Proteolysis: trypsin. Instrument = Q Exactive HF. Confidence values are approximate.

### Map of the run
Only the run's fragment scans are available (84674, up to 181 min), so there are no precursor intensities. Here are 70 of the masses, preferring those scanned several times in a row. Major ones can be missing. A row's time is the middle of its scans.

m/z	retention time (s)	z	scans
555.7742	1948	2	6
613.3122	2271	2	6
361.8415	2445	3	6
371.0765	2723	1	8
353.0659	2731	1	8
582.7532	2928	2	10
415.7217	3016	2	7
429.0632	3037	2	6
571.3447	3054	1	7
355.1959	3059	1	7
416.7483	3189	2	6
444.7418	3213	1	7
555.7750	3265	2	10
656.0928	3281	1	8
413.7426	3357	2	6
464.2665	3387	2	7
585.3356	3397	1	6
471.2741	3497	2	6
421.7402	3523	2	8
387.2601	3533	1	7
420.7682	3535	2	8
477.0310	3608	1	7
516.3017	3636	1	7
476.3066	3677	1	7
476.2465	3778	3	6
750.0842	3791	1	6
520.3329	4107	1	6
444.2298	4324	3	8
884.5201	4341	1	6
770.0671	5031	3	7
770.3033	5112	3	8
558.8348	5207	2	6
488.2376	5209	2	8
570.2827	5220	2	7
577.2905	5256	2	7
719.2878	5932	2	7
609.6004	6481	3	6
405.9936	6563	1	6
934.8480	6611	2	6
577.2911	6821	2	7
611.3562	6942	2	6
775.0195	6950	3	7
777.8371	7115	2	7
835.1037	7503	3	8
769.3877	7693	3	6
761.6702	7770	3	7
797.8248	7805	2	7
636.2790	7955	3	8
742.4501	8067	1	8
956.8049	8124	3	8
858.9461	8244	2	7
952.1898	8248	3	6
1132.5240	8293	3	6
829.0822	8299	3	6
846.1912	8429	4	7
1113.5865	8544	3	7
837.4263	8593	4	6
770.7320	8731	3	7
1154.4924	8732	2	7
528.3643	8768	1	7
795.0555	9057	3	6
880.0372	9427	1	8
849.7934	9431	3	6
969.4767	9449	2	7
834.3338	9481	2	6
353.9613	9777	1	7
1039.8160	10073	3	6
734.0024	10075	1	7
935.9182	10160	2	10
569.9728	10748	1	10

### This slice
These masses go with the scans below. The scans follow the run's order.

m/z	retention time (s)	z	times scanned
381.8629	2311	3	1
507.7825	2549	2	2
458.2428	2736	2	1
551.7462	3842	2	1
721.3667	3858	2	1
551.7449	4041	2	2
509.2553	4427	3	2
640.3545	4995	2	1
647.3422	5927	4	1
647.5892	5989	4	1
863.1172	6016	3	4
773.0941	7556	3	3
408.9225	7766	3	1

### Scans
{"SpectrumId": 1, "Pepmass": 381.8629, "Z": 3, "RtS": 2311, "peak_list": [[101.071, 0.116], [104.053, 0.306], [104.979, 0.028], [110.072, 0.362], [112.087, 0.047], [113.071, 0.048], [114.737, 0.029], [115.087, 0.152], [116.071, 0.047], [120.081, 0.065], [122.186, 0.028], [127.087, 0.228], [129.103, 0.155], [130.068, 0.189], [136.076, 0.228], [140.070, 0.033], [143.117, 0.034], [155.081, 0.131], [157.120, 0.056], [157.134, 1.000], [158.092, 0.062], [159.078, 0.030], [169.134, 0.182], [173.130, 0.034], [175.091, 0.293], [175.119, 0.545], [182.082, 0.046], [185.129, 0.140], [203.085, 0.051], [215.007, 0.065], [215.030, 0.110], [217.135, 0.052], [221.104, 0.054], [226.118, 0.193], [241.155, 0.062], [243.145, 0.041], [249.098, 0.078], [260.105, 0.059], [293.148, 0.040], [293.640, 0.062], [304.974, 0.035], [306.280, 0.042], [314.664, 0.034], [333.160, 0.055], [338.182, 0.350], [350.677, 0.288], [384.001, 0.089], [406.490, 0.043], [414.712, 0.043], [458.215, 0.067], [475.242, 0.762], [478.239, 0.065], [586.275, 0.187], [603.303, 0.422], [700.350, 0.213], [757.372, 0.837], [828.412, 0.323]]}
First choice: ALMAGPQHYR
Reliability: high
Labelled peaks:
175.12 → y1
338.18 → y2
475.24 → y3
603.30 → y4
700.35 → y5
350.68 → y5²⁺
757.37 → y6
828.41 → y7
414.71 → y7²⁺
185.13 → b2
158.09 → y1-NH3
458.22 → y3-NH3
586.28 → y4-NH3
293.64 → y4-NH3²⁺
157.13 → a2
127.09 → internal-GP-CO
155.08 → internal-GP
175.09 → internal-MA-CO
203.09 → internal-MA
226.12 → internal-PQ
260.11 → internal-MAG
101.07 → Q immonium
104.05 → M immonium
110.07 → H immonium
112.09 → R-NH3 immonium
136.08 → Y immonium

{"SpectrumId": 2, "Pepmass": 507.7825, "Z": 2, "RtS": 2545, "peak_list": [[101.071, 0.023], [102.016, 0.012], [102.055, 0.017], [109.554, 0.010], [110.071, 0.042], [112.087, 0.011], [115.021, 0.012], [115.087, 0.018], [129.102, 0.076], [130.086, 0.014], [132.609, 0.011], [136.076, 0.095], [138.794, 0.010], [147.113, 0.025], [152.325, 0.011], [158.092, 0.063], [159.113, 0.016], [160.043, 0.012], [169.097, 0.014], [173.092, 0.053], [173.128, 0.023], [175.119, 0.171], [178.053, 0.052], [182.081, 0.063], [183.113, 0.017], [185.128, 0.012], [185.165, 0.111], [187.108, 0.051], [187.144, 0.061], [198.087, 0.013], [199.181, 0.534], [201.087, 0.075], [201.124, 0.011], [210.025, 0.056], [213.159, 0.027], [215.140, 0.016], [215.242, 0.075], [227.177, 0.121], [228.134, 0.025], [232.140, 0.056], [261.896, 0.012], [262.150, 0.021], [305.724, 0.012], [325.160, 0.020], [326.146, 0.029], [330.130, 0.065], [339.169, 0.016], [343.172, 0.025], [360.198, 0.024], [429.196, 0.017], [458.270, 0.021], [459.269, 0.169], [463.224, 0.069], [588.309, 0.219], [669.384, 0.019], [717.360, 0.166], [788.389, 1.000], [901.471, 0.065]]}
First choice: LIAEEVQGR
Reliability: high
Labelled peaks:
175.12 → y1
232.14 → y2
360.20 → y3
459.27 → y4
588.31 → y5
717.36 → y6
788.39 → y7
901.47 → y8
227.18 → b2
158.09 → y1-NH3
343.17 → y3-NH3
199.18 → a2
173.09 → internal-AE-CO
185.13 → internal-IA
201.09 → internal-AE
228.13 → internal-VQ
330.13 → internal-AEE
429.20 → internal-AEEV
101.07 → Q immonium
102.06 → E immonium
112.09 → R-NH3 immonium

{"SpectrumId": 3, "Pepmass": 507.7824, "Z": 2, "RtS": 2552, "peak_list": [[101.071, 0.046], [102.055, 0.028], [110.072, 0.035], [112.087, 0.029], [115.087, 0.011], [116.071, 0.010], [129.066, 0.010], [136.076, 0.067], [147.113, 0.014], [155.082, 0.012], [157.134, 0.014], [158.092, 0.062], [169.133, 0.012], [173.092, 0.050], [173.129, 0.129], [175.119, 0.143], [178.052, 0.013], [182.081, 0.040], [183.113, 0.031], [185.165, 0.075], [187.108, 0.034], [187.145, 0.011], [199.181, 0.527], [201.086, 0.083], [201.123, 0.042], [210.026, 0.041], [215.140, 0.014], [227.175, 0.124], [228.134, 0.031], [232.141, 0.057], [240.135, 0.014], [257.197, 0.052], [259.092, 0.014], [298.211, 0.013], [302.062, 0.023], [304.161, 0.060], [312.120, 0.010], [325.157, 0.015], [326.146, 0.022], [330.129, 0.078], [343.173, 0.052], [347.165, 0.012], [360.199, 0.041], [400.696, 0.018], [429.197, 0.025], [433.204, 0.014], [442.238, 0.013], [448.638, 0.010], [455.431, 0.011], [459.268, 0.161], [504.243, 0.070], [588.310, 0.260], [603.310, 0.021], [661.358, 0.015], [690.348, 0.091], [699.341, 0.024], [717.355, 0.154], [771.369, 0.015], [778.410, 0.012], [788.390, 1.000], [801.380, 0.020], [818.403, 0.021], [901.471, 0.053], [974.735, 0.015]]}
Same precursor as scan 2 and at about the same time. Shared peaks include that scan's y1, y2, y3, y4, y5, y6, y7 and y8.
First choice: LIAEEVQGR
Reliability: high
Labelled peaks:
175.12 → y1
232.14 → y2
360.20 → y3
459.27 → y4
588.31 → y5
717.36 → y6
788.39 → y7
901.47 → y8
227.18 → b2
298.21 → b3
158.09 → y1-NH3
343.17 → y3-NH3
442.24 → y4-NH3
699.34 → y6-H2O
771.37 → y7-NH3
199.18 → a2
173.09 → internal-AE-CO
201.09 → internal-AE
228.13 → internal-VQ
259.09 → internal-EE
312.12 → internal-AEE-H2O
330.13 → internal-AEE
429.20 → internal-AEEV
101.07 → Q immonium
102.06 → E immonium
112.09 → R-NH3 immonium

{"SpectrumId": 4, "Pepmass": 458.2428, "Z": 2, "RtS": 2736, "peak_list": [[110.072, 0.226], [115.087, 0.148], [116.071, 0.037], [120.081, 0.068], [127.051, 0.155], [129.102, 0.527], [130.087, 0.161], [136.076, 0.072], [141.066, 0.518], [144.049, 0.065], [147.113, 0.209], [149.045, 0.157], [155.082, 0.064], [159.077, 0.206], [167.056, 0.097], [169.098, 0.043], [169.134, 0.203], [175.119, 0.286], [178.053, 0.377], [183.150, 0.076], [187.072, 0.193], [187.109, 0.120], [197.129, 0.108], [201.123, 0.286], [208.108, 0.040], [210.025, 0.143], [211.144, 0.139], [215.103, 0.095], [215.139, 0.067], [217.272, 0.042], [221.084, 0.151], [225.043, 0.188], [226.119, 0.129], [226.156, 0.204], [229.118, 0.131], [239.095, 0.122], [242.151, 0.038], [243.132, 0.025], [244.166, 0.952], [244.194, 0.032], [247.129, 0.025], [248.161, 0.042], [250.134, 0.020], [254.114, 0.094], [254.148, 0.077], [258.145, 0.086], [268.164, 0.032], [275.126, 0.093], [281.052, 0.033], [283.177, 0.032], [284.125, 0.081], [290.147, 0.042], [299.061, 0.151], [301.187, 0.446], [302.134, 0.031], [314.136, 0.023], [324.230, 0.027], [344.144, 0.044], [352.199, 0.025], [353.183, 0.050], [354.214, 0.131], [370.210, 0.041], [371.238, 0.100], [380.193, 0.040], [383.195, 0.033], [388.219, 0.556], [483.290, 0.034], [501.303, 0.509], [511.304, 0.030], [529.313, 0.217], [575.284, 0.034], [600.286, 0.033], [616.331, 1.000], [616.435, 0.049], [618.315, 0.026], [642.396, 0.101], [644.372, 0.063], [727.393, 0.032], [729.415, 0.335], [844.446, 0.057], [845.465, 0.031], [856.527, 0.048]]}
First choice: ADIDISGPK
Reliability: high
Labelled peaks:
147.11 → y1
244.17 → y2
301.19 → y3
388.22 → y4
501.30 → y5
616.33 → y6
729.42 → y7
844.45 → y8
187.07 → b2
129.10 → y1-H2O
130.09 → y1-NH3
226.16 → y2-H2O
283.18 → y3-H2O
370.21 → y4-H2O
483.29 → y5-H2O
242.15 → y5-H2O²⁺
159.08 → a2
258.15 → internal-ISG
344.14 → internal-DID

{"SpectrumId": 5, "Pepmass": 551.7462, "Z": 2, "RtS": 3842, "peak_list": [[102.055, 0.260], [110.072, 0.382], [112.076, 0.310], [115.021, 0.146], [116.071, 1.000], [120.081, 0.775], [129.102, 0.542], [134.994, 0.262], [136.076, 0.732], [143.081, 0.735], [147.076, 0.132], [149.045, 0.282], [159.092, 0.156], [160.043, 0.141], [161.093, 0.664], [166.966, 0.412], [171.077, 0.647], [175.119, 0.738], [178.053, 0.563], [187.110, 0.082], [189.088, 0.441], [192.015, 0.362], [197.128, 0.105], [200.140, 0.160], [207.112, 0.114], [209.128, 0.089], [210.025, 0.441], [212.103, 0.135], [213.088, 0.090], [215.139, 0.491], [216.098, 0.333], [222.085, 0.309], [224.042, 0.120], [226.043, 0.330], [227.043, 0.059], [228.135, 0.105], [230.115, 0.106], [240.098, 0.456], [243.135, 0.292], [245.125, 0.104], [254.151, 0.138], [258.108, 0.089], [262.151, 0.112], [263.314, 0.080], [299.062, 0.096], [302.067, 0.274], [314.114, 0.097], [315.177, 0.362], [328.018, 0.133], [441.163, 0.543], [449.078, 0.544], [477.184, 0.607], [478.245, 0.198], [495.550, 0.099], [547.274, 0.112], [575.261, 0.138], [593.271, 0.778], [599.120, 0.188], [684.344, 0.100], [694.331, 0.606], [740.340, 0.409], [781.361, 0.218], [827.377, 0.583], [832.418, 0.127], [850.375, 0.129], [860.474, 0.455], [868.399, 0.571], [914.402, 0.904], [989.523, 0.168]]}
First choice: STSSFS[+27.9949]CLSR
Reliability: low
Labelled peaks:
175.12 → y1
262.15 → y2
478.25 → y4
593.27 → y5
740.34 → y6
827.38 → y7
914.40 → y8
189.09 → b2
245.13 → y2-NH3
575.26 → y5-H2O
171.08 → b2-H2O
258.11 → b3-H2O
161.09 → a2
120.08 → F immonium

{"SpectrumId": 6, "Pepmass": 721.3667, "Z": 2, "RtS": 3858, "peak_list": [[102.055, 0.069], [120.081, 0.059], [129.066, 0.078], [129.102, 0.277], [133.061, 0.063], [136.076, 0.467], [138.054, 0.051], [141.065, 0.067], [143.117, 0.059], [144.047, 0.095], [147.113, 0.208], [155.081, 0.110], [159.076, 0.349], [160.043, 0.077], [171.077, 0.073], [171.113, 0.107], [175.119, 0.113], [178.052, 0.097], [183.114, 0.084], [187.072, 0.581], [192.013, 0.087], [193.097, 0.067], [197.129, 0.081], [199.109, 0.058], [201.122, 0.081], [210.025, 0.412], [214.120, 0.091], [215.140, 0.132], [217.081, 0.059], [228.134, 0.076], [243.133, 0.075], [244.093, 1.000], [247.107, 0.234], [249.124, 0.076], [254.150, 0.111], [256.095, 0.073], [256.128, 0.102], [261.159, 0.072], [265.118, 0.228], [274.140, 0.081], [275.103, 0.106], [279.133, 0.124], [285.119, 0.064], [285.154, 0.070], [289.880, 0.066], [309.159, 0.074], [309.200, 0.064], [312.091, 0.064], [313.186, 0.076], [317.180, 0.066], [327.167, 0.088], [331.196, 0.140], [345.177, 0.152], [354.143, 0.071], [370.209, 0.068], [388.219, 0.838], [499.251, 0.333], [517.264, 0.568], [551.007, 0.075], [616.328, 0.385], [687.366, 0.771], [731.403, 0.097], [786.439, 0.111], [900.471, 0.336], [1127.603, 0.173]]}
First choice: DAGAGGLNVAVEGPSK
Reliability: high
Labelled peaks:
147.11 → y1
331.20 → y3
388.22 → y4
517.26 → y5
616.33 → y6
687.37 → y7
786.44 → y8
900.47 → y9
1127.60 → y12
187.07 → b2
244.09 → b3
129.10 → y1-H2O
313.19 → y3-H2O
370.21 → y4-H2O
499.25 → y5-H2O
354.14 → b5-H2O
159.08 → a2
129.07 → internal-AG
143.12 → internal-GL-CO
155.08 → internal-GP
171.11 → internal-GL
214.12 → internal-NV
228.13 → internal-LN
285.15 → internal-GLN
102.06 → E immonium

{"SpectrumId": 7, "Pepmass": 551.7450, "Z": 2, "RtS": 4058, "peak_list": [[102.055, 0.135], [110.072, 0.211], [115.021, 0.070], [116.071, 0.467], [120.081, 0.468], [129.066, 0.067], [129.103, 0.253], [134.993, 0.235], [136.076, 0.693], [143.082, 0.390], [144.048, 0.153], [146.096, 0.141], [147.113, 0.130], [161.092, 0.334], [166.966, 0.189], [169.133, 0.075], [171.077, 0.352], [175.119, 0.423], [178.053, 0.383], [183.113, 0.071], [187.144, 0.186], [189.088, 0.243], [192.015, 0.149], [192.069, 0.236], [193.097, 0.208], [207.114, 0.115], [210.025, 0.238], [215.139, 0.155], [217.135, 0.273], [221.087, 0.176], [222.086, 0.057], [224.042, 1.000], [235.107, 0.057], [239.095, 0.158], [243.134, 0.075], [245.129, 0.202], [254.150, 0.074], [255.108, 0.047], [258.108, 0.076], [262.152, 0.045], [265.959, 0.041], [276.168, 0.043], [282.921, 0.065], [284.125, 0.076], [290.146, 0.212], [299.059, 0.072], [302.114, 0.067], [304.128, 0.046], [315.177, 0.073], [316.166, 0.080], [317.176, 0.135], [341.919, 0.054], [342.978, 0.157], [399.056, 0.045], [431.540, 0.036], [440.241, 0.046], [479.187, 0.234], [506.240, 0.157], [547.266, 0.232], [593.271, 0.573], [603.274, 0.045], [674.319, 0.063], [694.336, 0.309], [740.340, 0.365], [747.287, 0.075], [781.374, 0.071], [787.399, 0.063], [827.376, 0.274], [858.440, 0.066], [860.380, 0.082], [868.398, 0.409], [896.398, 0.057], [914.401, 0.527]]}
First choice: STSSFSCLS[+27.9949]R
Reliability: very low
Labelled peaks:
175.12 → y1
290.15 → y2
506.24 → y4
593.27 → y5
740.34 → y6
827.38 → y7
914.40 → y8
189.09 → b2
896.40 → y8-H2O
171.08 → b2-H2O
258.11 → b3-H2O
161.09 → a2
120.08 → F immonium

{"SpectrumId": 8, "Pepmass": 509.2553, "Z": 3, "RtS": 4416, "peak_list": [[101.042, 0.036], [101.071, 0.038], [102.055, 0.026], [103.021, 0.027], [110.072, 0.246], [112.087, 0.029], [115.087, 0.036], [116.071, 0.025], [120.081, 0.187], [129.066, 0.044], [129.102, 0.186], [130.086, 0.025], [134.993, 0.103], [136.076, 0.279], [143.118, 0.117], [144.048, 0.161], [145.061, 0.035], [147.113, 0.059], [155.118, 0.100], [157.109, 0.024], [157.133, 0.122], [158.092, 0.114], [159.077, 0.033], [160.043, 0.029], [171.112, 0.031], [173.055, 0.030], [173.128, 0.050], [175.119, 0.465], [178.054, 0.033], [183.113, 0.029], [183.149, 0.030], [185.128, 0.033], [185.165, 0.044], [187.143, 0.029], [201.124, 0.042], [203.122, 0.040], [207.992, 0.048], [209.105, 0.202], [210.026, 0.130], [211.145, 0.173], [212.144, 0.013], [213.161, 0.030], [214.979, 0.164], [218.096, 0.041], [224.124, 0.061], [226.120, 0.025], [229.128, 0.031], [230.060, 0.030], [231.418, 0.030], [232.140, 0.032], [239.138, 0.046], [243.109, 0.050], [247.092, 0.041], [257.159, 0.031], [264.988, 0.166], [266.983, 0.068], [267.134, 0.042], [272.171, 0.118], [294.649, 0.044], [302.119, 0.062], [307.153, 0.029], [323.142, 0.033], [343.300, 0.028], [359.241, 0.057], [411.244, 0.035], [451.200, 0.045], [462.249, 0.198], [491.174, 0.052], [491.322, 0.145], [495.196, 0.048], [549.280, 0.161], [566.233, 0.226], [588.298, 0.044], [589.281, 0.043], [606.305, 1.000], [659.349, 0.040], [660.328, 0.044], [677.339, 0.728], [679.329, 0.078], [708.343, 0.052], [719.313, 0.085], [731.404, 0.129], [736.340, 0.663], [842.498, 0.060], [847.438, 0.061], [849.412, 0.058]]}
First choice: AHNQDLGLAGSCLAR
Reliability: fairly high
Labelled peaks:
175.12 → y1
359.24 → y3
462.25 → y4
549.28 → y5
606.31 → y6
677.34 → y7
847.44 → y9
209.11 → b2
323.14 → b3
451.20 → b4
566.23 → b5
679.33 → b6
736.34 → b7
849.41 → b8
157.11 → y1-H2O
158.09 → y1-NH3
229.13 → y2-NH3
588.30 → y6-H2O
589.28 → y6-NH3
294.65 → y6-H2O²⁺
719.31 → b7-NH3
708.34 → a7
129.07 → internal-AG
143.12 → internal-LG-CO
145.06 → internal-GS
157.13 → internal-LA-CO
171.11 → internal-LG
185.13 → internal-LA
243.11 → internal-NQ
495.20 → internal-HNQD
101.07 → Q immonium
110.07 → H immonium
112.09 → R-NH3 immonium

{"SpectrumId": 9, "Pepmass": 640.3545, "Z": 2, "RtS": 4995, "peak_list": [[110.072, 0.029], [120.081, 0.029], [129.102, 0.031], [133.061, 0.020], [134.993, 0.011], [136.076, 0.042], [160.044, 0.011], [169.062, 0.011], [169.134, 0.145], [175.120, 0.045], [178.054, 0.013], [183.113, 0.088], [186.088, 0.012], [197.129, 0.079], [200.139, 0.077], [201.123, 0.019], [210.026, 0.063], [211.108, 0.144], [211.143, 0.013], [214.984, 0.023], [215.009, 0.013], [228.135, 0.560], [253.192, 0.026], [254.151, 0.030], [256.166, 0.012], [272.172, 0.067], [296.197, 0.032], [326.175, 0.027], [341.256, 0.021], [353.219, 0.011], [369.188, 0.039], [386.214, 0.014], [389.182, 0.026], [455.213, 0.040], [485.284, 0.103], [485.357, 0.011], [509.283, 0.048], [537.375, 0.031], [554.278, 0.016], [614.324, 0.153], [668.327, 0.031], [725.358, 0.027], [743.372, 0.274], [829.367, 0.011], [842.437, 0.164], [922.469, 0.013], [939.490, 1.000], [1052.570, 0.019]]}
First choice: LNIPVEEVNPR
Reliability: high
Labelled peaks:
175.12 → y1
272.17 → y2
386.21 → y3
485.28 → y4
614.32 → y5
743.37 → y6
842.44 → y7
939.49 → y8
1052.57 → y9
228.14 → b2
369.19 → y3-NH3
725.36 → y6-H2O
922.47 → y8-NH3
211.11 → b2-NH3
200.14 → a2
169.13 → internal-PV-CO
197.13 → internal-PV
211.14 → internal-IP
455.21 → internal-PVEE
668.33 → internal-PVEEVN

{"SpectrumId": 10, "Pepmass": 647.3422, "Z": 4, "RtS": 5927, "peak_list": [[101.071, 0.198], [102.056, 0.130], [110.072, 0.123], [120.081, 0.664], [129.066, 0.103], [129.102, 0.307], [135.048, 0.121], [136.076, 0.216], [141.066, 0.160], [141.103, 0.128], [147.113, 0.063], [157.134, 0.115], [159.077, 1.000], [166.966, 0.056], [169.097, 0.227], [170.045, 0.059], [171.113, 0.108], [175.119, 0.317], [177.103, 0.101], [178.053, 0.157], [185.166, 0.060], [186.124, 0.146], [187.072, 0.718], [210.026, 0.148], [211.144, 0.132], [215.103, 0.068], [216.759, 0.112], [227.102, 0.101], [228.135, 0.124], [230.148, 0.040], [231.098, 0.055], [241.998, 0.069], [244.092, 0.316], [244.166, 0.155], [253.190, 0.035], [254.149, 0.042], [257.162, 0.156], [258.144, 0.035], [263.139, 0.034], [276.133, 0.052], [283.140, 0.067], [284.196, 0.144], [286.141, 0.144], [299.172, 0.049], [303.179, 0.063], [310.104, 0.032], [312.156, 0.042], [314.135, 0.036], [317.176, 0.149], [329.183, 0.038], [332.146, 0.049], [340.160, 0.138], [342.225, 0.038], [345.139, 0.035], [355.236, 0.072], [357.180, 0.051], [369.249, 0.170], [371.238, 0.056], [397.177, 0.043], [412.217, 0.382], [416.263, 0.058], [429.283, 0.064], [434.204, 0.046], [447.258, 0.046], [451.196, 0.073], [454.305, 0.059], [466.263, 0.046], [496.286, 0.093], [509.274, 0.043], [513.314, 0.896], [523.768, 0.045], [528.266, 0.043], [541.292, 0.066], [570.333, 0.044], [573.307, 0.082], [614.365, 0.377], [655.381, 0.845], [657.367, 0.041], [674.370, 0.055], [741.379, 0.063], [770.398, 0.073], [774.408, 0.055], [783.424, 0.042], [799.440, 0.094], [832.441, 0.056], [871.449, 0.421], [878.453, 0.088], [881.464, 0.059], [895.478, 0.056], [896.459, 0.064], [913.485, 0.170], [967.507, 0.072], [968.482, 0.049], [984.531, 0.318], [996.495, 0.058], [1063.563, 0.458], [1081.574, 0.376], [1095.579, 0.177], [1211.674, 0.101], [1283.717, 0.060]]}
First choice: TKTETITGFQVDAIPANGQTPIQR
Reliability: high
Labelled peaks:
175.12 → y1
303.18 → y2
416.26 → y3
513.31 → y4
257.16 → y4²⁺
614.37 → y5
799.44 → y7
913.49 → y8
984.53 → y9
1081.57 → y10
541.29 → y10²⁺
230.15 → b2
674.37 → b6
832.44 → b8
496.29 → y4-NH3
299.17 → y5-NH3²⁺
895.48 → y8-H2O
896.46 → y8-NH3
967.51 → y9-NH3
1063.56 → y10-H2O
283.14 → internal-PAN
286.14 → internal-VDA
314.14 → internal-TET-H2O
332.15 → internal-TET
340.16 → internal-PANG
434.20 → internal-TGFQ
101.07 → Q immonium
102.06 → E immonium
120.08 → F immonium

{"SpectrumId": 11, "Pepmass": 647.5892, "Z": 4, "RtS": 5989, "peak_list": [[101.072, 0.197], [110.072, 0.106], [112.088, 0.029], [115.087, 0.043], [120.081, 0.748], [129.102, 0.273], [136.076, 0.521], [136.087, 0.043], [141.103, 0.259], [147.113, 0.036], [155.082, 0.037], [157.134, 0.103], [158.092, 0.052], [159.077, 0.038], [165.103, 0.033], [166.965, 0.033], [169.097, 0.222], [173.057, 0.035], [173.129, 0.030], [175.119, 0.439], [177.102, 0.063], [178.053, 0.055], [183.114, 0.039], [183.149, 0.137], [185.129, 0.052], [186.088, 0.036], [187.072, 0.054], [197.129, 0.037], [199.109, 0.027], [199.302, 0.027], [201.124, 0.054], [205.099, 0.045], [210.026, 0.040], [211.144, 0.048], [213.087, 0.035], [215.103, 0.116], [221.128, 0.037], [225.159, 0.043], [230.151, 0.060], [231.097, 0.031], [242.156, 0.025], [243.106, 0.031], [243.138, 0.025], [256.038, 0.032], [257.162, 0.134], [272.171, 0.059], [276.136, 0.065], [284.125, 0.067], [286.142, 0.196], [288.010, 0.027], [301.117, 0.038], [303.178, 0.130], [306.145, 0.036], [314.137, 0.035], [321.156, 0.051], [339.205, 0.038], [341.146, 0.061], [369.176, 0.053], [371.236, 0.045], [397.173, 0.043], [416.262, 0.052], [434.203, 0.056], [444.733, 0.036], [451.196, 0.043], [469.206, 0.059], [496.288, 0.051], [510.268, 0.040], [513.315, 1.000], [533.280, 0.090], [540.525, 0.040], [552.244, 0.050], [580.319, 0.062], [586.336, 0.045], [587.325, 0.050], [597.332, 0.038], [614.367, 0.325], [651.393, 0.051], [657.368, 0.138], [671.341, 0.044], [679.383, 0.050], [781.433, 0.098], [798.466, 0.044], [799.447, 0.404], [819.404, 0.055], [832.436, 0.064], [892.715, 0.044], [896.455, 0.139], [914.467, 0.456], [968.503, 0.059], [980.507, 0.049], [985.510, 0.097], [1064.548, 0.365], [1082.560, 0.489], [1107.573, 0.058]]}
Compared with scan 10, the neutral mass is about 0.99 Da heavier. Shared peaks include that scan's b8, y1, y2, y3, y4, y4²⁺, y5 and y7. Moved by the same mass: that scan's y8 to 914.47, y9 to 985.51, y10 to 1082.56.
First choice: TKTETITGFQVDAIPAN(deam)GQTPIQR
Reliability: high
Labelled peaks:
175.12 → y1
303.18 → y2
416.26 → y3
513.32 → y4
257.16 → y4²⁺
614.37 → y5
799.45 → y7
914.47 → y8
985.51 → y9
1082.56 → y10
1064.55 → y20²⁺
230.15 → b2
832.44 → b8
1107.57 → b10
158.09 → y1-NH3
496.29 → y4-NH3
597.33 → y5-NH3
781.43 → y7-H2O
896.46 → y8-H2O
141.10 → internal-PA-CO
157.13 → internal-AI-CO
159.08 → internal-TG
169.10 → internal-PA
173.06 → internal-N(deam)G
177.10 → internal-GF-CO
183.15 → internal-IP-CO
185.13 → internal-AI
186.09 → internal-GQ
187.07 → internal-DA
199.11 → internal-TP
205.10 → internal-GF
211.14 → internal-IP
213.09 → internal-TE-H2O
215.10 → internal-VD
231.10 → internal-TE
276.14 → internal-FQ
284.13 → internal-PAN(deam)
286.14 → internal-VDA
301.12 → internal-N(deam)GQ
306.15 → internal-TGF
339.21 → internal-PIQ
341.15 → internal-PAN(deam)G
434.20 → internal-TGFQ
469.21 → internal-PAN(deam)GQ
101.07 → Q immonium
112.09 → R-NH3 immonium
120.08 → F immonium

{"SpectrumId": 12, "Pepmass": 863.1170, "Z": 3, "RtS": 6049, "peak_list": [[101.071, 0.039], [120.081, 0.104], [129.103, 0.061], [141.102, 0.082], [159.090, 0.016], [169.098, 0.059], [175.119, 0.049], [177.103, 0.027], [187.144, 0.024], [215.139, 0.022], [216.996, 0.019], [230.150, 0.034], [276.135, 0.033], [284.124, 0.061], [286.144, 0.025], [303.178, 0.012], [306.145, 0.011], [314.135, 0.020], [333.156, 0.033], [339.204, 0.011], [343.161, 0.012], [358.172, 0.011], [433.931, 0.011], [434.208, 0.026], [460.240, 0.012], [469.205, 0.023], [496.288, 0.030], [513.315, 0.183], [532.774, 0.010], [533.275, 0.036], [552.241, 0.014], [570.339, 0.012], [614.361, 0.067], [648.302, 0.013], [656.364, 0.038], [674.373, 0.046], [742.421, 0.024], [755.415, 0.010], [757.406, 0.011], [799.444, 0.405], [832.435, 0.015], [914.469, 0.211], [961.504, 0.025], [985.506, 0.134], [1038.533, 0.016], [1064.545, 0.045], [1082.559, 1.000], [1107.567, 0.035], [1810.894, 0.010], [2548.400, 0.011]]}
The same neutral mass as scan 11, in a different charge state. The peaks in common include that scan's y2, y4, y5, y7, y8, y9, y10 and y20²⁺.
First choice: TKTETITGFQVDAIPAN(deam)GQTPIQR
Reliability: high
Labelled peaks:
175.12 → y1
303.18 → y2
513.32 → y4
614.36 → y5
742.42 → y6
799.44 → y7
914.47 → y8
985.51 → y9
1082.56 → y10
1064.55 → y20²⁺
230.15 → b2
460.24 → b4
674.37 → b6
832.44 → b8
1107.57 → b10
496.29 → y4-NH3
532.77 → y10-H2O²⁺
533.28 → y10-NH3²⁺
656.36 → b6-H2O
757.41 → b7-H2O
961.50 → b9-H2O
141.10 → internal-PA-CO
169.10 → internal-PA
187.14 → internal-TI-CO
215.14 → internal-TI
276.14 → internal-FQ
284.12 → internal-PAN(deam)
306.15 → internal-TGF
333.16 → internal-GFQ
339.20 → internal-PIQ
343.16 → internal-QVD
469.21 → internal-PAN(deam)GQ
101.07 → Q immonium
120.08 → F immonium

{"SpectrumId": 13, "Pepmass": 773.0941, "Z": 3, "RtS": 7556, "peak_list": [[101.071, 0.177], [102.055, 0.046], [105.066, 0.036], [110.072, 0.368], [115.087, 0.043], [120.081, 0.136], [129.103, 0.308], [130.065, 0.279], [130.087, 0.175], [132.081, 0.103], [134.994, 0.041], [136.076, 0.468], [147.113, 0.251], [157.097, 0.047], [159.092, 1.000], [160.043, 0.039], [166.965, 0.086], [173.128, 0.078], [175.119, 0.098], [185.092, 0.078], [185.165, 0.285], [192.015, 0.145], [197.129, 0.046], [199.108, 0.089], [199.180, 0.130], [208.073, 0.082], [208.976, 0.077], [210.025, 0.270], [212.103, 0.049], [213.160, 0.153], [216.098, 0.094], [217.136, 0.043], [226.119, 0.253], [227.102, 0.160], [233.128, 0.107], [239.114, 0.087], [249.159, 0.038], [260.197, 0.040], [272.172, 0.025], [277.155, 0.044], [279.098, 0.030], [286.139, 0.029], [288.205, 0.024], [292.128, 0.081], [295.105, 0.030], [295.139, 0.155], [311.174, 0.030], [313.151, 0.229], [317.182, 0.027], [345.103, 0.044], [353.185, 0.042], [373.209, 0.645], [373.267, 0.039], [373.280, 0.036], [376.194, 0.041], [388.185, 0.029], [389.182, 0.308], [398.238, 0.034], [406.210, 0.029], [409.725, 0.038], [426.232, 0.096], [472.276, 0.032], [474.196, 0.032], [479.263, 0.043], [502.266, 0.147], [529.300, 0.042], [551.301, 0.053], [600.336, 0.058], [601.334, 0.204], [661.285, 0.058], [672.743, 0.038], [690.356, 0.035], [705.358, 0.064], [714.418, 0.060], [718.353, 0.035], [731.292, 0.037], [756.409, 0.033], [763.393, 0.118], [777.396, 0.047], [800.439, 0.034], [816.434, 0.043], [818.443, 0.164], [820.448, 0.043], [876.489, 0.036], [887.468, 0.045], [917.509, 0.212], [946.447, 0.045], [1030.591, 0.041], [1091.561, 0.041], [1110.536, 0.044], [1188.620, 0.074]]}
First choice: TSKPQYLVLVPSQLYAGVPEK
Reliability: fairly high
Labelled peaks:
147.11 → y1
373.21 → y3
472.28 → y4
529.30 → y5
600.34 → y6
763.39 → y7
876.49 → y8
1188.62 → y11
317.18 → b3
159.09 → b3²⁺
705.36 → b6
353.19 → b6²⁺
818.44 → b7
409.73 → b7²⁺
917.51 → b8
1030.59 → b9
129.10 → y1-H2O
130.09 → y1-NH3
199.11 → b4-NH3²⁺
800.44 → b7-H2O
292.13 → internal-YAG
295.14 → internal-PSQ-H2O
313.15 → internal-PSQ
389.18 → internal-PQY
426.23 → internal-PSQL
502.27 → internal-PQYL
601.33 → internal-PQYLV
714.42 → internal-PQYLVL
101.07 → Q immonium
102.06 → E immonium
136.08 → Y immonium

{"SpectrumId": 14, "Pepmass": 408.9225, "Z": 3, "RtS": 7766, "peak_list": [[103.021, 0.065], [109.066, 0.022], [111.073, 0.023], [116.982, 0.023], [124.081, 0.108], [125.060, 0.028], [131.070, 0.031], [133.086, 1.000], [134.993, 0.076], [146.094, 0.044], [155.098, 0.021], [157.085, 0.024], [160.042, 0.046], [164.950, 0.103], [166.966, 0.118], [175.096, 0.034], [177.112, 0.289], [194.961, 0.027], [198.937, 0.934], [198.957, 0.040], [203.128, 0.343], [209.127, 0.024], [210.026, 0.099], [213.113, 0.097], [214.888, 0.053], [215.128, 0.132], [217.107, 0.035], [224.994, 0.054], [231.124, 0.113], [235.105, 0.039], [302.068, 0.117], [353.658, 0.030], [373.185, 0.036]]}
First choice: unidentified

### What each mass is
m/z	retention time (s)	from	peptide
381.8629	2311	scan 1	ALMAGPQHYR
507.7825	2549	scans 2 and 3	LIAEEVQGR
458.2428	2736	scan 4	ADIDISGPK
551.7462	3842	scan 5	STSSFS[+27.9949]CLSR (only a guess)
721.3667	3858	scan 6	DAGAGGLNVAVEGPSK
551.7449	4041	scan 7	STSSFSCLS[+27.9949]R (only a guess)
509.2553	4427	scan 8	AHNQDLGLAGSCLAR
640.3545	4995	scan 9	LNIPVEEVNPR
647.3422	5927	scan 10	TKTETITGFQVDAIPANGQTPIQR
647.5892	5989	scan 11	TKTETITGFQVDAIPAN(deam)GQTPIQR
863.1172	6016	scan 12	TKTETITGFQVDAIPAN(deam)GQTPIQR
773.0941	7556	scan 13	TSKPQYLVLVPSQLYAGVPEK
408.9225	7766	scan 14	unassigned